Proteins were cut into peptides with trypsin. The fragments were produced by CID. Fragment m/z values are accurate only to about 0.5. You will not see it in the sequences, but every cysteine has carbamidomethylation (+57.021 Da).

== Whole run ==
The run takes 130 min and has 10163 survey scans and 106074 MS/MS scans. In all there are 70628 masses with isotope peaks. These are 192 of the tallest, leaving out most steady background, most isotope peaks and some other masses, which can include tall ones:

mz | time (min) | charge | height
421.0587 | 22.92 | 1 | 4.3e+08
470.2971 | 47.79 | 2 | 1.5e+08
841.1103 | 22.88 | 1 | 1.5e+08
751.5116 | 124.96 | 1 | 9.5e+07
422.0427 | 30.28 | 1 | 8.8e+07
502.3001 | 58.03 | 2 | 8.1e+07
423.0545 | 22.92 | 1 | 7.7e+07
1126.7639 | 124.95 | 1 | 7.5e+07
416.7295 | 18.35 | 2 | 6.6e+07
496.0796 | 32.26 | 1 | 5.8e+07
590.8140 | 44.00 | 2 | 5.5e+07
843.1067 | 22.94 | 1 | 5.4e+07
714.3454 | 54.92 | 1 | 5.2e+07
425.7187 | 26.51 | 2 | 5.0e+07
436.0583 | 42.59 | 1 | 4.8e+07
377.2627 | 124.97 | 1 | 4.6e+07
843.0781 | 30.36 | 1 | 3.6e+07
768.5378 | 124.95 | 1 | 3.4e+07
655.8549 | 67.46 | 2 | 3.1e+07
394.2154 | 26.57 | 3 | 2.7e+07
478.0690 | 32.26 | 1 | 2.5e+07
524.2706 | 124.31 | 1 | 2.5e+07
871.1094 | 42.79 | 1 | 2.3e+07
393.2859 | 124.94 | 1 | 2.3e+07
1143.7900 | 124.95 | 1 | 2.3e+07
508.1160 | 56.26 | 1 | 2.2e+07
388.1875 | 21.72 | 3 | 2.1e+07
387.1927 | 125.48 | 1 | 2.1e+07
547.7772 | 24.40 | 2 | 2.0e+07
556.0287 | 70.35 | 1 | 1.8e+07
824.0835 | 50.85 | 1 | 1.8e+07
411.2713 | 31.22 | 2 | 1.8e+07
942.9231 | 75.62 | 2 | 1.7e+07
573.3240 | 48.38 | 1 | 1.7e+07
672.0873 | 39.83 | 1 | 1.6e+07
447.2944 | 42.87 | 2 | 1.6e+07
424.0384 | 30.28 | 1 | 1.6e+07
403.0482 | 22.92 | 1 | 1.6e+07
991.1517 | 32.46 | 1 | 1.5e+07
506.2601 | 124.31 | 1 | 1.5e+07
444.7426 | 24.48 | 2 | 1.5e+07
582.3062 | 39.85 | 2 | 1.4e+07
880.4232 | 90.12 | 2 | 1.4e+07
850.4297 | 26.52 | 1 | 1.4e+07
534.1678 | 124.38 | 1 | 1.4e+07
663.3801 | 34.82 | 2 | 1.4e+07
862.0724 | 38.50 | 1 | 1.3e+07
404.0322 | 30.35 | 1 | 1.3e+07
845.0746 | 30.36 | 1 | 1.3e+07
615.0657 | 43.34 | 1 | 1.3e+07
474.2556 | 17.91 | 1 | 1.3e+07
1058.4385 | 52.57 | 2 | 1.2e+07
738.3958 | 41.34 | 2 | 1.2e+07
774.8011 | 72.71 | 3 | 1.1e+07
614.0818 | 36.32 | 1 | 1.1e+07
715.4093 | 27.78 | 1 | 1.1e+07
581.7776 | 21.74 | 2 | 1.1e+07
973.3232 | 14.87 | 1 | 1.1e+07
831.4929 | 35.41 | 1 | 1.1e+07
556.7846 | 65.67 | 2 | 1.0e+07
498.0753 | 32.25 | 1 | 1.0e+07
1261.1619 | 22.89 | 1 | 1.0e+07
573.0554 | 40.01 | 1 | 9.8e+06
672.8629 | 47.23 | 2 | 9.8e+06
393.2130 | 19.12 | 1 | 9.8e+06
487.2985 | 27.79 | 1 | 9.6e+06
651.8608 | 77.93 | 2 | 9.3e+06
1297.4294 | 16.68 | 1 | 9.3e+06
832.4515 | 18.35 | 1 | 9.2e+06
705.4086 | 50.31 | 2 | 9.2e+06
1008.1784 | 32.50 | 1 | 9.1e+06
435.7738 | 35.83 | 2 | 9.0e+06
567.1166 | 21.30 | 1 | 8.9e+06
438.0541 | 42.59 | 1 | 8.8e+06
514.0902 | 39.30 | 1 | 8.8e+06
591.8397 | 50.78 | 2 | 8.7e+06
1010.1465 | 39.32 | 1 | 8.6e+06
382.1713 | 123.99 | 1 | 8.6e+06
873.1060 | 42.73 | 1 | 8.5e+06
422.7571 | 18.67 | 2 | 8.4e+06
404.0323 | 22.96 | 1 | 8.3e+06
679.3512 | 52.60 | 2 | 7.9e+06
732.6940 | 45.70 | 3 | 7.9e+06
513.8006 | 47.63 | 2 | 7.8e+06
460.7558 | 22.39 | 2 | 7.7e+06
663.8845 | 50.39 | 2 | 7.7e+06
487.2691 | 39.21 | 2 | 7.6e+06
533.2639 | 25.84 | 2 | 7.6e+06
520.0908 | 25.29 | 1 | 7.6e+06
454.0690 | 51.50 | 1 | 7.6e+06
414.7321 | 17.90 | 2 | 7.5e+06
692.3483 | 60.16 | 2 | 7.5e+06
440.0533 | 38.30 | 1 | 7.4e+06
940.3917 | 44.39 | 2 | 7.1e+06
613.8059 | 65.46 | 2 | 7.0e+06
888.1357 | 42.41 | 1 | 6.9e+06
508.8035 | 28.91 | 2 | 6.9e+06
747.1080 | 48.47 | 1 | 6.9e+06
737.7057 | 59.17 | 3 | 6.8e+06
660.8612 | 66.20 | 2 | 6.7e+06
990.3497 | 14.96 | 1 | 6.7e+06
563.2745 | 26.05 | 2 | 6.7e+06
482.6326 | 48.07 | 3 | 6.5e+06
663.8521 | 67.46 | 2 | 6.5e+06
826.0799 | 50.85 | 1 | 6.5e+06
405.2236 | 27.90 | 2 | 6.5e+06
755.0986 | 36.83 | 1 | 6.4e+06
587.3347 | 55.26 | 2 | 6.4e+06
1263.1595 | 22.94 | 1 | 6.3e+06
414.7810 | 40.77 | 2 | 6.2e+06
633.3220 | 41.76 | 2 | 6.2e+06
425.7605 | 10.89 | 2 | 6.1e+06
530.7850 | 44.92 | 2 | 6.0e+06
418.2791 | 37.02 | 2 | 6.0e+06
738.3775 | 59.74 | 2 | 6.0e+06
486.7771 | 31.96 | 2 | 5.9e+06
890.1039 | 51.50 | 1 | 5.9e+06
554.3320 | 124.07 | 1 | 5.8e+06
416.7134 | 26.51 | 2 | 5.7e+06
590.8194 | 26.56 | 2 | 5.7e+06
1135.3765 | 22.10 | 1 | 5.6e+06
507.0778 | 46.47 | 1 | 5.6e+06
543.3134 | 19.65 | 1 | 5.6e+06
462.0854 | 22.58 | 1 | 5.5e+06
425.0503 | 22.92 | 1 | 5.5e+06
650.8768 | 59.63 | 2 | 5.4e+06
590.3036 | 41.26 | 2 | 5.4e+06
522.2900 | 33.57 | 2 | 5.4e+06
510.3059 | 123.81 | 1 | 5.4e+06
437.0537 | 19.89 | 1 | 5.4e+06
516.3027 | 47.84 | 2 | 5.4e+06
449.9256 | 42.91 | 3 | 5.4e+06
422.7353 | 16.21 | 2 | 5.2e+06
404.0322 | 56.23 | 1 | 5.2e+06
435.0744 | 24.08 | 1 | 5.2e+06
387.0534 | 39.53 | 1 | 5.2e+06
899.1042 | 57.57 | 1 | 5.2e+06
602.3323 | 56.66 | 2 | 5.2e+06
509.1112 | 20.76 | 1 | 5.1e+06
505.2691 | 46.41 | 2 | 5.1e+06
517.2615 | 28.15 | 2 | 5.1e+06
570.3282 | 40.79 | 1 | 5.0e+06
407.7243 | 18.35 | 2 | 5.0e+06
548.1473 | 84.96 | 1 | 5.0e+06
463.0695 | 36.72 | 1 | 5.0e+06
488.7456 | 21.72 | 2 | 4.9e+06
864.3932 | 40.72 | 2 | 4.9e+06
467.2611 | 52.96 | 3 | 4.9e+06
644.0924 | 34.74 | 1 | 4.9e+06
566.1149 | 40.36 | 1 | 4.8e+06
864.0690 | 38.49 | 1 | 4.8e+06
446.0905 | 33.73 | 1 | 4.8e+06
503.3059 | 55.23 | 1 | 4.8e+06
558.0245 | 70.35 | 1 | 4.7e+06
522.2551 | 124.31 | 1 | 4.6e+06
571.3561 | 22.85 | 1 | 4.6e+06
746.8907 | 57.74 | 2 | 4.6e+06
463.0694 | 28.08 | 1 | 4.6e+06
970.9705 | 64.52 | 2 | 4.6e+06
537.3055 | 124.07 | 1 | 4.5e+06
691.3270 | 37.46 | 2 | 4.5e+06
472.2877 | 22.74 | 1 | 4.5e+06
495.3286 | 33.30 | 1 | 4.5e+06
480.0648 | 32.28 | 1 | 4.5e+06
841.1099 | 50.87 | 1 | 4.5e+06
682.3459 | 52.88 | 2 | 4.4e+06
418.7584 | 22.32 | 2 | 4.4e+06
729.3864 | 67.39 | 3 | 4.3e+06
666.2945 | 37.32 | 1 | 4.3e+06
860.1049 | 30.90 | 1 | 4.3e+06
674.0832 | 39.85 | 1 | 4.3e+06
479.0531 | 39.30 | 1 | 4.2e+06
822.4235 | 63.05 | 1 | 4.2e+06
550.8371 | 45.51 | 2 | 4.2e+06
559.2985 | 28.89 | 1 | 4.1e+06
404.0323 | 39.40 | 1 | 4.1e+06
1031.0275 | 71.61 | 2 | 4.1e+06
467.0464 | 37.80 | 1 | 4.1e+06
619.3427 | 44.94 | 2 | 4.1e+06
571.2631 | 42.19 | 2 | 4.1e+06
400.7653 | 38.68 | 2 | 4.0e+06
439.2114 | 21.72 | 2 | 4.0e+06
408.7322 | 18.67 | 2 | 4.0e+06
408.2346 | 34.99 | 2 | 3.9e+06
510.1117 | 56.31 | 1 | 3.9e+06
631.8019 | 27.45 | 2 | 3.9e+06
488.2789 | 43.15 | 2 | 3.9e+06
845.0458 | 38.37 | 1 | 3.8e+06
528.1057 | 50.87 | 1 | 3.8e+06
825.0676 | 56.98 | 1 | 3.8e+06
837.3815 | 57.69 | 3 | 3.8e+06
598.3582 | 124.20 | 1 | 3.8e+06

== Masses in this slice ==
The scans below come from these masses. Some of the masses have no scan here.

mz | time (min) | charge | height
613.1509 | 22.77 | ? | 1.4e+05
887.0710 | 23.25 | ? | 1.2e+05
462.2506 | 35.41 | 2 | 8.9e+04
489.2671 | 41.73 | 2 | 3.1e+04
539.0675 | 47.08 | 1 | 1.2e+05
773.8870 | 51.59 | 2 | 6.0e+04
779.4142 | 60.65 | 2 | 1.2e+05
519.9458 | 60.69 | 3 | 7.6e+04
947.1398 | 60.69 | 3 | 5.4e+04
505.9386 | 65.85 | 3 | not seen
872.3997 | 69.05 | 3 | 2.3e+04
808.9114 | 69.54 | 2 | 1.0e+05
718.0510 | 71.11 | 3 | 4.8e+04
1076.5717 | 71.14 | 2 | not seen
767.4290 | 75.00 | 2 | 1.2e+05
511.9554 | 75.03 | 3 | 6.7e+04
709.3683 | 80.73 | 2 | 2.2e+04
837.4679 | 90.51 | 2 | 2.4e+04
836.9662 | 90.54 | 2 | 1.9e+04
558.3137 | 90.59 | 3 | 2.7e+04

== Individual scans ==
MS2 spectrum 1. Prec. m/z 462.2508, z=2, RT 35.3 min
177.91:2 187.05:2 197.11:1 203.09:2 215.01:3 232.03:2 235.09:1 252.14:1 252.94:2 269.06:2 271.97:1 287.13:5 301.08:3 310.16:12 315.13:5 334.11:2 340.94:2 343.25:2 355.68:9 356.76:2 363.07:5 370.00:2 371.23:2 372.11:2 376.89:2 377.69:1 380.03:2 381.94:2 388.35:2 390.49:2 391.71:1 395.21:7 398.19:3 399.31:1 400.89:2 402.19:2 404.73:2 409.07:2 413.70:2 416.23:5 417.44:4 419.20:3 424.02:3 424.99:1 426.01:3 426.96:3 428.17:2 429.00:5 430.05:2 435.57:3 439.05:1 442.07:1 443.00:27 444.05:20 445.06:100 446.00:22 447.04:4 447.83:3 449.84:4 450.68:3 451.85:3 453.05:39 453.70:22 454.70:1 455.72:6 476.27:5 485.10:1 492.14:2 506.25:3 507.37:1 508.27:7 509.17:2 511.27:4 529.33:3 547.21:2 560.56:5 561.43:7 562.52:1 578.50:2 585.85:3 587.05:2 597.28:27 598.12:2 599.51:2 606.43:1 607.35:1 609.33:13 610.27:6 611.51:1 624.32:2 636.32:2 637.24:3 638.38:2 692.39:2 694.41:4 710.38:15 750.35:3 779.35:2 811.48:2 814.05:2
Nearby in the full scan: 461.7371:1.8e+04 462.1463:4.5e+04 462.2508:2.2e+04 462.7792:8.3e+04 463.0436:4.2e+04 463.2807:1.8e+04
Leading candidate: GSGLTIYGR
Confidence: 0.98
Assigned peaks: 395.21 is y3 | 508.27 is y4 | 609.33 is y5 | 315.13 is b4 | 416.23 is b5 | 529.33 is b6 | 398.19 is b5-H2O | 511.27 is b6-H2O | 287.13 is a4 | 453.05 is p-H2O++ | 509.17 is y4 M+1 | 610.27 is y5 M+1

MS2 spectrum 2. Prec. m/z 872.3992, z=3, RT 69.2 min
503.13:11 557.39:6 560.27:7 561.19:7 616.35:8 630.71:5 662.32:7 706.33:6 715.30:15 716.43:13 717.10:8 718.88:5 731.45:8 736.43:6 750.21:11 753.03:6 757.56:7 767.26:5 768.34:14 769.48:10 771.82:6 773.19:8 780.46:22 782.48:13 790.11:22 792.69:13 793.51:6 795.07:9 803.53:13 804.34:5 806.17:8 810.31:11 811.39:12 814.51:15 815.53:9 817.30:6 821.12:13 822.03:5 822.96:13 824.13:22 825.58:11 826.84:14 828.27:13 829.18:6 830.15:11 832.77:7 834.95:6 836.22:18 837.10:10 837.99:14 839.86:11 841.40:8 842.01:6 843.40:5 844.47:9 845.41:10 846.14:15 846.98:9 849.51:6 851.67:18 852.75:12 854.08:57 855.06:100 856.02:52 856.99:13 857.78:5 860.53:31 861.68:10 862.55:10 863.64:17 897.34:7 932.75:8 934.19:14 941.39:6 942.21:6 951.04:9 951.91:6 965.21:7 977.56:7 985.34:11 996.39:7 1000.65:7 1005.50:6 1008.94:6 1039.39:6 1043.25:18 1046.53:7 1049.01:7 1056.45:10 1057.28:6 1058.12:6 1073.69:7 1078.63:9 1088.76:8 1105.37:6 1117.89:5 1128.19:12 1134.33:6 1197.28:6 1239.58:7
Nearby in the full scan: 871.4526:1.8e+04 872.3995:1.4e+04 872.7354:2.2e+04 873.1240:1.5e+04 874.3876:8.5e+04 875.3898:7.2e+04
Leading candidate: DDQTSTFTCPAGTNYQIVLCPAR
Confidence: 0.90
Assigned peaks: 503.13 is y4 | 616.35 is y5 | 715.30 is y6 | 780.46 is y14++ | 860.53 is y15++ | 1078.63 is y19++ | 1056.45 is b9 | 951.04 is b17++ | 1039.39 is b9-NH3 | 1128.19 is b20-H2O++ | 1057.28 is b9 M+1

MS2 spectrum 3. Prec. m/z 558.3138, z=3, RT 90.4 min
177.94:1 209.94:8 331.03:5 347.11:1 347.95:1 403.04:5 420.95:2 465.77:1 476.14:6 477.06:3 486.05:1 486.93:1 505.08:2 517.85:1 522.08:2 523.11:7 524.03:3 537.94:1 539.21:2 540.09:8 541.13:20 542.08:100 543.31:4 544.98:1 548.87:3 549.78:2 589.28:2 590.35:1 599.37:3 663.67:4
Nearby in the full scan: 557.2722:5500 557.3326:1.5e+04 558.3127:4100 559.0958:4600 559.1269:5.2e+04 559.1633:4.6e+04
Leading candidate: AYIPQAVEVLLDSVR
Confidence: 0.90
Assigned peaks: 476.14 is y4 | 589.28 is y5 | 599.37 is b11++ | 590.35 is y5 M+1

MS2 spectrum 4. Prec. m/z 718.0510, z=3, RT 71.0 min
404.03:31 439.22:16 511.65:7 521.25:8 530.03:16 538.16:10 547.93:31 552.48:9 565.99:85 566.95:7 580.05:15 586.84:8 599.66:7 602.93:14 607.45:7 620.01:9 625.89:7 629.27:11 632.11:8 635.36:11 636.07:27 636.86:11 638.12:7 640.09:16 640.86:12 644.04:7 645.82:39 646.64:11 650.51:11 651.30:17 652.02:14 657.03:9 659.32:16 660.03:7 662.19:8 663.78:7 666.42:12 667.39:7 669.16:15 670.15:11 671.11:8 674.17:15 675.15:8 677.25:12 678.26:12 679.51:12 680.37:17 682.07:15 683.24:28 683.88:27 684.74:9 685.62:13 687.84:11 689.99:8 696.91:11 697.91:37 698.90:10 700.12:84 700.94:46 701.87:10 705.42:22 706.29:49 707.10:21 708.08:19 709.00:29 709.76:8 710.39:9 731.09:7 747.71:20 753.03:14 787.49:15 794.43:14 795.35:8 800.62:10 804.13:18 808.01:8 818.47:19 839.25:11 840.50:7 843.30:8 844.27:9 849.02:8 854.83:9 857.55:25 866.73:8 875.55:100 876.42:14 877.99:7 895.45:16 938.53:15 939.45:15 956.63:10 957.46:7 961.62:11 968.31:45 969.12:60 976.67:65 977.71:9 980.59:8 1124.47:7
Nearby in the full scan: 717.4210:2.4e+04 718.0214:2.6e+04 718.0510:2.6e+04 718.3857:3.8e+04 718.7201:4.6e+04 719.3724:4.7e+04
Leading candidate: VTPTFLQSSGLNLQQVYTR
Confidence: 0.98
Assigned peaks: 439.22 is y3 | 538.16 is y4 | 666.42 is y5 | 794.43 is y6 | 640.09 is y11++ | 747.71 is y13++ | 804.13 is y14++ | 976.67 is y17++ | 659.32 is b6 | 787.49 is b7 | 961.62 is b9 | 808.01 is b15++ | 980.59 is b18-H2O++ | 857.55 is b16++ or b8-NH3 | 795.35 is y6 M+1

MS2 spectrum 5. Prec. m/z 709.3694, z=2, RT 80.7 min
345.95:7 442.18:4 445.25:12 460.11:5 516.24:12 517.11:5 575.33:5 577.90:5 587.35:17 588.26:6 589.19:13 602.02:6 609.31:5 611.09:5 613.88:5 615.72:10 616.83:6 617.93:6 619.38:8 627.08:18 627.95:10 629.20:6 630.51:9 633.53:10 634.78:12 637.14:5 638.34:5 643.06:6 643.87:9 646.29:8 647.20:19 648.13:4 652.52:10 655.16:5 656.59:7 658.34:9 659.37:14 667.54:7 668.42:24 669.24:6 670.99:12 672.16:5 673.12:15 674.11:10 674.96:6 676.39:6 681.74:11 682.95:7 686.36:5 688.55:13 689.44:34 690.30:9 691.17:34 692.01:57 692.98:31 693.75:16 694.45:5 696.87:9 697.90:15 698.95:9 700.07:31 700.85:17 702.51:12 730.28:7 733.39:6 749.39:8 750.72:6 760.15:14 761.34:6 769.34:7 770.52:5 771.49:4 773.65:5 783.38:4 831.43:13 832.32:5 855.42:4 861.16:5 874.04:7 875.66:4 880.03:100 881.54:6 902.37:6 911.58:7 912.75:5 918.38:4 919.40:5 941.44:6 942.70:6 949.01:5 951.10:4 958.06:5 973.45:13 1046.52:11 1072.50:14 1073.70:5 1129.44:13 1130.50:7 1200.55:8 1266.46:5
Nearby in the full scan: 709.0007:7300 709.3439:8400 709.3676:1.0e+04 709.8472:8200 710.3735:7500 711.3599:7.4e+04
Leading candidate: (ac)-AEEQFLAAAVGAAK
Confidence: 0.99
Assigned peaks: 445.25 is y5 | 516.24 is y6 | 587.35 is y7 | 658.34 is y8 | 1046.52 is y11 | 647.20 is b5 | 831.43 is b7 | 902.37 is b8 | 973.45 is b9 | 1072.50 is b10 | 1129.44 is b11 | 1200.55 is b12 | 629.20 is b5-H2O | 700.07 is p-H2O++ | 517.11 is y6 M+1 | 648.13 is b5 M+1 | 832.32 is b7 M+1 | 1130.50 is b11 M+1

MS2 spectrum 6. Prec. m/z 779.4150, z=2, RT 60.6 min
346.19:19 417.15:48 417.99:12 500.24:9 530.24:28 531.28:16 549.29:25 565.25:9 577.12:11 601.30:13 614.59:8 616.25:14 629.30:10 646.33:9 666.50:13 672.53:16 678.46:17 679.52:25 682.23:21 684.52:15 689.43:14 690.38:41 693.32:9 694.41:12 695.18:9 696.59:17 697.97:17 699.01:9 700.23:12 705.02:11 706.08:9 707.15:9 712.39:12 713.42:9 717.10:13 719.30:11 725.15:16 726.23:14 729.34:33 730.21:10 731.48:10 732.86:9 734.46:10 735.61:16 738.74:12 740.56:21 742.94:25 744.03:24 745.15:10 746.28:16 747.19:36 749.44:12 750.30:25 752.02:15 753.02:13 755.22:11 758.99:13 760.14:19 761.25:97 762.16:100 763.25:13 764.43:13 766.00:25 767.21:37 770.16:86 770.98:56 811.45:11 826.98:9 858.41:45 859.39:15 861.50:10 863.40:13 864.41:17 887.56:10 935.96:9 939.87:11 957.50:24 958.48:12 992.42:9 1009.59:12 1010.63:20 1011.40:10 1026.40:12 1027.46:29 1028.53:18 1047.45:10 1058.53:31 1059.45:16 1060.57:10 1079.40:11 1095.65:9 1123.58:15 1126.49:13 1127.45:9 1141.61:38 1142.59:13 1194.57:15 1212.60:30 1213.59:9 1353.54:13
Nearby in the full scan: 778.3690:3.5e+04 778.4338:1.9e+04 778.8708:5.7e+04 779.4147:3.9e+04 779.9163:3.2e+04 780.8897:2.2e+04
Leading candidate: SLEGLTVEQALAGNR
Confidence: 0.99
Assigned peaks: 346.19 is y3 | 417.15 is y4 | 530.24 is y5 | 729.34 is y7 | 858.41 is y8 | 1058.53 is y10 | 679.52 is y13++ | 500.24 is b5 | 1141.61 is b11 | 1212.60 is b12 | 712.39 is y7-NH3 | 1123.58 is b11-H2O | 1194.57 is b12-H2O | 601.30 is b6 or y6 | 957.50 is y9 or b9 | 770.16 is p-H2O++ | 417.99 is y4 M+1 | 730.21 is y7 M+1 | 859.39 is y8 M+1 | 1059.45 is y10 M+1 | 1142.59 is b11 M+1 | 1213.59 is b12 M+1

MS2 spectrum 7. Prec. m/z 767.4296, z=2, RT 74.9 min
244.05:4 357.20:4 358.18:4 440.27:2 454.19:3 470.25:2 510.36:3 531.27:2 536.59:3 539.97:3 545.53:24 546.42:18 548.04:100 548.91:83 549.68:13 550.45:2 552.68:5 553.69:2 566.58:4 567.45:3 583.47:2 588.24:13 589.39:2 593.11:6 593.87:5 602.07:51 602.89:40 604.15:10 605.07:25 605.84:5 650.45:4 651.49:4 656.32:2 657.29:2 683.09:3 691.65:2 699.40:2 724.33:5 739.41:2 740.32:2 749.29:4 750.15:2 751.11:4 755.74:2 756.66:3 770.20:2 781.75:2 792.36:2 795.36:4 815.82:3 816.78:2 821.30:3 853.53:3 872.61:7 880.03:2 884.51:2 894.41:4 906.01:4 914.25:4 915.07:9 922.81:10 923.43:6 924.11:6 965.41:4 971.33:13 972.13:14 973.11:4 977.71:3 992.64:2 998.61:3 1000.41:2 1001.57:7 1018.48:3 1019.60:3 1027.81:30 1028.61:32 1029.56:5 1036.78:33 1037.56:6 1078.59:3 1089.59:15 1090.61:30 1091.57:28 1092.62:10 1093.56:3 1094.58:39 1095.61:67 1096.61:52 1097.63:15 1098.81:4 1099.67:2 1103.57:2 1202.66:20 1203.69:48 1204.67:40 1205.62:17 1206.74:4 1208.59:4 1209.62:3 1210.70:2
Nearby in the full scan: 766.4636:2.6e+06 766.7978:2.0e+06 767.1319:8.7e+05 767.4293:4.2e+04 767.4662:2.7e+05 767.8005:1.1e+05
Leading candidate: IVIDQAVAYVDSLK
Confidence: 0.90
Assigned peaks: 724.33 is y6 | 795.36 is y7 | 894.41 is y8 | 1208.59 is y11 | 605.07 is y11++ | 739.41 is b7 | 1209.62 is y11 M+1

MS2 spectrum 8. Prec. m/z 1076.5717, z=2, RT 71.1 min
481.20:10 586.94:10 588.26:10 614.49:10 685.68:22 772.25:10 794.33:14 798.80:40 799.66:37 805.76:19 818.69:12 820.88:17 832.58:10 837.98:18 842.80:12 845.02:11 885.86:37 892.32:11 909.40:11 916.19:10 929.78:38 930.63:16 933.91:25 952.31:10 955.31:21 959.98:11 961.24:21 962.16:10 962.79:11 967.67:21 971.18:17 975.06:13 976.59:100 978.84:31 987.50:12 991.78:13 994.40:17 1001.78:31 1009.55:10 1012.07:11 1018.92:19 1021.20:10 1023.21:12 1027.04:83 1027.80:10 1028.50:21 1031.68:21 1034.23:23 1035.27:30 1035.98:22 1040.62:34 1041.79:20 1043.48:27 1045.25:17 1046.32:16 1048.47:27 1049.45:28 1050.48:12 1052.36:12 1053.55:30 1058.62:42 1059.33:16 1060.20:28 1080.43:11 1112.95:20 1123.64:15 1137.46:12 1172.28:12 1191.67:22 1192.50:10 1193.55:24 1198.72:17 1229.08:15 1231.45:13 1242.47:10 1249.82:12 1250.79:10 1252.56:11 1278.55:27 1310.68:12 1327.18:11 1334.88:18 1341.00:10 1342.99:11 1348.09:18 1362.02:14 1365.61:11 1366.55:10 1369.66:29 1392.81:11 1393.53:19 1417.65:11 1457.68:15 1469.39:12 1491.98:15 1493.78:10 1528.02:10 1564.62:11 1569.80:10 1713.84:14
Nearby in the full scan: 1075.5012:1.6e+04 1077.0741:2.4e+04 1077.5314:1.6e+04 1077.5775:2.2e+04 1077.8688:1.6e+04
Leading candidate: VTPTFLQSSGLNLQQVYTR
Confidence: 0.98
Assigned peaks: 794.33 is y6 | 1191.67 is y10 | 1278.55 is y11 | 1365.61 is y12 | 1493.78 is y13 | 976.59 is y17++ | 1027.04 is y18++ | 1713.84 is b16 | 1192.50 is y10 M+1 | 1366.55 is y12 M+1

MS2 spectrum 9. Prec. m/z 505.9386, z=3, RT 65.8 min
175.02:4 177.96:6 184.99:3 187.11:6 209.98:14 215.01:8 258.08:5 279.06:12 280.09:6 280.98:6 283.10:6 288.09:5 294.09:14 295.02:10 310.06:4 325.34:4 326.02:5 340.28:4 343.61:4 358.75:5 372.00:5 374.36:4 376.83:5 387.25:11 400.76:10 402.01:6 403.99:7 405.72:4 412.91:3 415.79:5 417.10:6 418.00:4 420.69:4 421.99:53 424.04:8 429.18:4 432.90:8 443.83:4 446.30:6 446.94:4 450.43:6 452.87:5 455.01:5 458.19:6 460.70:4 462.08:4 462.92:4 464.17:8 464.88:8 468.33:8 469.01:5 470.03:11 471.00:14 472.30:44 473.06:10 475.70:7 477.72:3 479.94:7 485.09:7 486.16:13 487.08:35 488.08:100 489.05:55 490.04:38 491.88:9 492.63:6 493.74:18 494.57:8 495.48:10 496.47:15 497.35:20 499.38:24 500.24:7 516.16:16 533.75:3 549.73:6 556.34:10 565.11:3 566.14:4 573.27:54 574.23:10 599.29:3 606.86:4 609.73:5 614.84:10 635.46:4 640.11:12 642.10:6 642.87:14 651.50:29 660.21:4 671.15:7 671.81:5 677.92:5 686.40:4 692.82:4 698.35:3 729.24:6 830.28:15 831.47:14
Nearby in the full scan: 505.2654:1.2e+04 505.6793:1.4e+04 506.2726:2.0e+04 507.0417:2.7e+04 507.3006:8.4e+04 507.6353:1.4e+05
Leading candidate: TIVDSAENLGEVLR
Confidence: 0.99
Assigned peaks: 175.02 is y1 | 288.09 is y2 | 387.25 is y3 | 573.27 is y5 | 686.40 is y6 | 400.76 is y7++ | 651.50 is y12++ | 215.01 is b2 | 429.18 is b4 | 830.28 is b8 | 472.30 is b9++ | 614.84 is b12++ | 491.88 is b10-H2O++ or y9-H2O++ | 516.16 is b5 or y4 | 574.23 is y5 M+1

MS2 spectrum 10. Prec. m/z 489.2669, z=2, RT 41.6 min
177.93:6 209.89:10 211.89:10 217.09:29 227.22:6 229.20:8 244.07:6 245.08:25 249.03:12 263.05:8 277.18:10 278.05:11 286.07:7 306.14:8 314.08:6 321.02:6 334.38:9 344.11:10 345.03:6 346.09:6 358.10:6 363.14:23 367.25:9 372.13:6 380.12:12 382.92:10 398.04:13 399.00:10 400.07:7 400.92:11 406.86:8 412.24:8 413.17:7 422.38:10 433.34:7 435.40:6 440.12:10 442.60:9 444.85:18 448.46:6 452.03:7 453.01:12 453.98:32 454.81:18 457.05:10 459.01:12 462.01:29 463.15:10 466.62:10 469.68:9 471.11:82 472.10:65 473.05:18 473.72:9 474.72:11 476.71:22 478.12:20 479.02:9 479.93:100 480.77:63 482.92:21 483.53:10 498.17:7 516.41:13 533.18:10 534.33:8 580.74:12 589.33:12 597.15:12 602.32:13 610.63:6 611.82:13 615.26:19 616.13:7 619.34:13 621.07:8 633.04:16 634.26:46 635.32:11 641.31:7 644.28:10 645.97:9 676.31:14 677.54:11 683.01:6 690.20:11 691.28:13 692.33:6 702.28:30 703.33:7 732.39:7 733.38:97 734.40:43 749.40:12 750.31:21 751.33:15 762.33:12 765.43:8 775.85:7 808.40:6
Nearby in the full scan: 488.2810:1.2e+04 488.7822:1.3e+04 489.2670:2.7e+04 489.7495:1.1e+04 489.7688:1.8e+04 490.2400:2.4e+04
Leading candidate: MIVTAVGMR
Confidence: 0.90
Next best: MLVTAVGMR 0.05
Assigned peaks (first sequence): 306.14 is y2 | 363.14 is y3 | 533.18 is y5 | 634.26 is y6 | 733.38 is y7 | 367.25 is y7++ | 245.08 is b2 | 344.11 is b3 | 615.26 is b6 | 498.17 is b5-H2O | 217.09 is a2 | 479.93 is p-H2O++ | 616.13 is b6 M+1 | 635.32 is y6 M+1 | 734.40 is y7 M+1

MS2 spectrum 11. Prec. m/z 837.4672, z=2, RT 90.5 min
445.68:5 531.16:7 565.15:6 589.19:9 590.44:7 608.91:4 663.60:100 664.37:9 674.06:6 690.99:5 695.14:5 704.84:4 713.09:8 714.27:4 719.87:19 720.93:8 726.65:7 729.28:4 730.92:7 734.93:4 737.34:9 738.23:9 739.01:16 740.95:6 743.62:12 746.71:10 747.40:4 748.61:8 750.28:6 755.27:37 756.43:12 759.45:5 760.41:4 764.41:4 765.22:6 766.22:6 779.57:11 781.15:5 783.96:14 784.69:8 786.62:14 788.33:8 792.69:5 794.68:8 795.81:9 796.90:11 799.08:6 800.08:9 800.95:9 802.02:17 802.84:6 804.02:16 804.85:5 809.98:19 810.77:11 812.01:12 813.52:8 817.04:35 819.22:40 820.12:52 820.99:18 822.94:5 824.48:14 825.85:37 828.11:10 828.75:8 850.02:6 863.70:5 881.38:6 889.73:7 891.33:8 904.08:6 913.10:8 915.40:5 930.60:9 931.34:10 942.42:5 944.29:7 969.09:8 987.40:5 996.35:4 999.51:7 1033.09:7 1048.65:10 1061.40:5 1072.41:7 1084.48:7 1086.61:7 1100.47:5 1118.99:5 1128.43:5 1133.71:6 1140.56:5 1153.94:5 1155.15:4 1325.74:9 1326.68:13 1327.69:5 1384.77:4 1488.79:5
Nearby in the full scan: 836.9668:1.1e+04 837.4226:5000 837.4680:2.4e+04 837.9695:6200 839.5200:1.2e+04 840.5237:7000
Leading candidate: not identified

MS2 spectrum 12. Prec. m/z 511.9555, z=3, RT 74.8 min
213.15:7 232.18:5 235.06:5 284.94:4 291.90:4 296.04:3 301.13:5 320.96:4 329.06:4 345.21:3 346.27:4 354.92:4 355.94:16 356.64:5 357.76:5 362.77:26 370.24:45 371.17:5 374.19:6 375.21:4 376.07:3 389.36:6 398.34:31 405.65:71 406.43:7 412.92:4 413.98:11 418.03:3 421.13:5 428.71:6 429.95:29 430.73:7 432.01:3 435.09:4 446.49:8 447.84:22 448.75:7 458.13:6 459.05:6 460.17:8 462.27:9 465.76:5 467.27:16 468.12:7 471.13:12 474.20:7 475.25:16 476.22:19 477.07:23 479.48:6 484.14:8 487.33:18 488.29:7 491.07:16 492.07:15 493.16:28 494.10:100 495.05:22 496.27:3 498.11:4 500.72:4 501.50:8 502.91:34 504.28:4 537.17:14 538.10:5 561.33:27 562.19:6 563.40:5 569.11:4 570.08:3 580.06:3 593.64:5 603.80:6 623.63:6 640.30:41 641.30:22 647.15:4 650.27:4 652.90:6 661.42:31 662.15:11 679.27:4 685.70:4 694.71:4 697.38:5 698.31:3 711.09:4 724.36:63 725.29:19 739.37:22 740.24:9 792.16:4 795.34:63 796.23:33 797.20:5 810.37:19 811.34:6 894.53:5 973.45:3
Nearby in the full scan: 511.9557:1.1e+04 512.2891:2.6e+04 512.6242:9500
Same neutral mass as scan 7, in a different charge state and at about the same time. The peaks in common include scan 7's b7, y6, y7 and y8.
Leading candidate: IVIDQAVAYVDSLK
Confidence: 0.99
Assigned peaks: 462.27 is y4 | 561.33 is y5 | 724.36 is y6 | 362.77 is y6++ | 795.34 is y7 | 398.34 is y7++ | 894.53 is y8 | 447.84 is y8++ | 661.42 is y12++ | 213.15 is b2 | 640.30 is b6 | 739.37 is b7 | 370.24 is b7++ | 810.37 is b8 | 405.65 is b8++ | 973.45 is b9 | 487.33 is b9++ | 537.17 is b10++ | 562.19 is y5 M+1 | 641.30 is b6 M+1 | 725.29 is y6 M+1 | 740.24 is b7 M+1 | 796.23 is y7 M+1 | 811.34 is b8 M+1

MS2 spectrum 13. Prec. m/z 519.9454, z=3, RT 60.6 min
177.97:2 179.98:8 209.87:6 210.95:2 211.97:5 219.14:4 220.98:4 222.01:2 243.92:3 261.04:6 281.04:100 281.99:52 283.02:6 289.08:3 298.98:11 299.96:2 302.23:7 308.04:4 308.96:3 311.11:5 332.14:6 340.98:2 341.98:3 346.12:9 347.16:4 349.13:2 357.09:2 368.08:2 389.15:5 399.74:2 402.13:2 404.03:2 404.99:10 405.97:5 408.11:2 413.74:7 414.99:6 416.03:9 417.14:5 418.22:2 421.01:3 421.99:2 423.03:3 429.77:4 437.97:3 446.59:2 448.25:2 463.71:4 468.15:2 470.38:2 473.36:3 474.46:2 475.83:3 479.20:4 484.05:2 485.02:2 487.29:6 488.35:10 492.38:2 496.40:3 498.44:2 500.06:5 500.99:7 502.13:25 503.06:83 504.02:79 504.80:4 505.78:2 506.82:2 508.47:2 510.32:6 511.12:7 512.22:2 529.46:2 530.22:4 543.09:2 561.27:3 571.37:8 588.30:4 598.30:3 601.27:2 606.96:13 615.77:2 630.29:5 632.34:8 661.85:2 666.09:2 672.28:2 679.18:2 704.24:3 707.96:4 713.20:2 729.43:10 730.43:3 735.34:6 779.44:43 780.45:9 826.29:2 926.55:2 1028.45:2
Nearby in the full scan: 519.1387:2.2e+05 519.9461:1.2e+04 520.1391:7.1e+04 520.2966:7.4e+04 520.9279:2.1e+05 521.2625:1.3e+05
Leading candidate: SLEGLTVEQALAGNR
Confidence: 0.90
Assigned peaks: 289.08 is y2 | 346.12 is y3 | 729.43 is y7 | 571.37 is b11++ | 606.96 is b12++ | 730.43 is y7 M+1

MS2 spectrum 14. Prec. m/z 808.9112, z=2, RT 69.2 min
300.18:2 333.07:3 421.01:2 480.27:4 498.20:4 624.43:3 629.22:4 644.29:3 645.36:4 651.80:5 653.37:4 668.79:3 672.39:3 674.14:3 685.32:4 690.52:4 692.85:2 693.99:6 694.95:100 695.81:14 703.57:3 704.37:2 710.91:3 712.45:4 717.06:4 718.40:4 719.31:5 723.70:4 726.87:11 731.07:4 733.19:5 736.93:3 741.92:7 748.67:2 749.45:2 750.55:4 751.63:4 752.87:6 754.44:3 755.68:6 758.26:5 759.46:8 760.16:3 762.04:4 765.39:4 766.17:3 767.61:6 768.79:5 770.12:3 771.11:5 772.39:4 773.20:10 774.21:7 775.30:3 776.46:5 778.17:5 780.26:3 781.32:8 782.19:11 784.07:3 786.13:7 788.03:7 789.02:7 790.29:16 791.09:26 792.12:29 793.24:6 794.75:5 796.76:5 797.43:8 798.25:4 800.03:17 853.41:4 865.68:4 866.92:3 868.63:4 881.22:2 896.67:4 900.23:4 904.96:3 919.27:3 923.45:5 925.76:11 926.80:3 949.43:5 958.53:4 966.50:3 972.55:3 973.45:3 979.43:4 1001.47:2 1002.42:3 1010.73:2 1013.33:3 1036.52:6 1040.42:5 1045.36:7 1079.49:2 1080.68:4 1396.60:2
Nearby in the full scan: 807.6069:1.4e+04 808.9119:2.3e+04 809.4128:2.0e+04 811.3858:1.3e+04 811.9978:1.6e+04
Leading candidate: DLPPSAIGELSGFDAK
Confidence: 0.50
Next best: DIPPSAIGELSGFDAK 0.50
Assigned peaks (first sequence): 333.07 is y3 | 480.27 is y4 | 624.43 is y6 | 923.45 is y9 | 1036.52 is y10 | 694.95 is y14++ | 1080.68 is b11 | 800.03 is p-H2O++

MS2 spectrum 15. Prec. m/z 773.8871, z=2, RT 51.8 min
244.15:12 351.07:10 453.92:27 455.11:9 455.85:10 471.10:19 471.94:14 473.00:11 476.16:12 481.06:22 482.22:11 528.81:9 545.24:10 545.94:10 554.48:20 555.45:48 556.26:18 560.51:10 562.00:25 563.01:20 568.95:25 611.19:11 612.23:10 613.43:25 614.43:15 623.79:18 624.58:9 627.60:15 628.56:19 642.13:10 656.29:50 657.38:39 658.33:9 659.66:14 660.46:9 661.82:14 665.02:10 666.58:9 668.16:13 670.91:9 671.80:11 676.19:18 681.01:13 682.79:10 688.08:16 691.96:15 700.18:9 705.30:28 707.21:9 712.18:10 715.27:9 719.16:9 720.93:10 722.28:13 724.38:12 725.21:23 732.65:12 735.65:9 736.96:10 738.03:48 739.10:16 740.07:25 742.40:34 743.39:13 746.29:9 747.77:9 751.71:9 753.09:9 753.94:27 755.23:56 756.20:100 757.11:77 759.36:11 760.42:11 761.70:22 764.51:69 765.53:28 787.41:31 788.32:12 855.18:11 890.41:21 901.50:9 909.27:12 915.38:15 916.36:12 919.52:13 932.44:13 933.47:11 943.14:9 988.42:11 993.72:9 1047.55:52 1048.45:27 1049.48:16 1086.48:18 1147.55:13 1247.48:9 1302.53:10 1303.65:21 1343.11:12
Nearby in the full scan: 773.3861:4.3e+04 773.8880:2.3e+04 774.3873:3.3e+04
Leading candidate: LNATVEMMPVTDPK selected as M+1
Confidence: 0.99
Assigned peaks: 244.15 is y2 | 656.29 is y6 | 787.41 is y7 | 1047.55 is y9 | 1247.48 is y11 | 759.36 is b7 | 890.41 is b8 | 1086.48 is b10 | 1302.53 is b12 | 611.19 is b6-NH3 | 742.40 is b7-NH3 | 764.51 is p-H2O++ | 743.39 is b7-NH3 M+1 | 788.32 is y7 M+1 | 1048.45 is y9 M+1

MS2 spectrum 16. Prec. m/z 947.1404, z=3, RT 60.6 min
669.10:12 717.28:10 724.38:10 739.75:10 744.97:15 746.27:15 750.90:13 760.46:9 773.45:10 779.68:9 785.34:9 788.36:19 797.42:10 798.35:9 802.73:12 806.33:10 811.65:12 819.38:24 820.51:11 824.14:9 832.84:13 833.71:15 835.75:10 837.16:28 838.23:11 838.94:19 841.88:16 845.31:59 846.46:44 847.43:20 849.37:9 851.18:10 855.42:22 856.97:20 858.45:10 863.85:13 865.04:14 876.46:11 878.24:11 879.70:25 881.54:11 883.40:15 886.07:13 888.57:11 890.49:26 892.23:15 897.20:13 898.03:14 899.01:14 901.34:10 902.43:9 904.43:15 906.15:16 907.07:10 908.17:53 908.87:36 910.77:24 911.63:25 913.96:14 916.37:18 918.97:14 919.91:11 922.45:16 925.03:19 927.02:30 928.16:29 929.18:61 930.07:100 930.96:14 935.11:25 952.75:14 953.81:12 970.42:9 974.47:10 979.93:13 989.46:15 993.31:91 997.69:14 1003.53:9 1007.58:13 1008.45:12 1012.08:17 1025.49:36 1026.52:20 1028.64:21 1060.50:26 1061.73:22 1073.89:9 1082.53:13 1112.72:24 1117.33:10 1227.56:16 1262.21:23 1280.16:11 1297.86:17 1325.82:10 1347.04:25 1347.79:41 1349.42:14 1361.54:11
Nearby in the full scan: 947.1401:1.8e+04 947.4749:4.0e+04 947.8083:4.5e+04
Leading candidate: LSLTSNPAAGLGPGAAGDAASGSAGAEEAAAVK
Confidence: 0.90
Assigned peaks: 717.28 is y7 | 788.36 is y8 | 845.31 is y9 | 916.37 is y10 | 1003.53 is y11 | 1060.50 is y12 | 908.17 is y22++ | 993.31 is y24++ | 1028.64 is y25++ | 1112.72 is y27++ | 855.42 is b9 | 1025.49 is b11 | 1082.53 is b12 | 890.49 is b21++ | 918.97 is b22++ | 1262.21 is b30++

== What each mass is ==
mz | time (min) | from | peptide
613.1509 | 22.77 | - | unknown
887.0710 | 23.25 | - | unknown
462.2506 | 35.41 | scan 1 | GSGLTIYGR
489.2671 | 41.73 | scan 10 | MIVTAVGMR
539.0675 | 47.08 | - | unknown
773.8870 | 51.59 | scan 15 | LNATVEMMPVTDPK selected as M+1
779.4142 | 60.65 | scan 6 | SLEGLTVEQALAGNR
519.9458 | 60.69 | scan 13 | SLEGLTVEQALAGNR
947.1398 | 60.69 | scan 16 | LSLTSNPAAGLGPGAAGDAASGSAGAEEAAAVK
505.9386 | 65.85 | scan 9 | TIVDSAENLGEVLR
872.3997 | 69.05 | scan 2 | DDQTSTFTCPAGTNYQIVLCPAR
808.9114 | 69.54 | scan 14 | DLPPSAIGELSGFDAK (I or L uncertain)
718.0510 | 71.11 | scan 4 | VTPTFLQSSGLNLQQVYTR
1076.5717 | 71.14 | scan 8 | VTPTFLQSSGLNLQQVYTR
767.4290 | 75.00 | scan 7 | IVIDQAVAYVDSLK
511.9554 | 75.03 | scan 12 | IVIDQAVAYVDSLK
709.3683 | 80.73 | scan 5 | (ac)-AEEQFLAAAVGAAK
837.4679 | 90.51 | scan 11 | unknown
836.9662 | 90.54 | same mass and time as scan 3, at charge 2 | AYIPQAVEVLLDSVR
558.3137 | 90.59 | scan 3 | AYIPQAVEVLLDSVR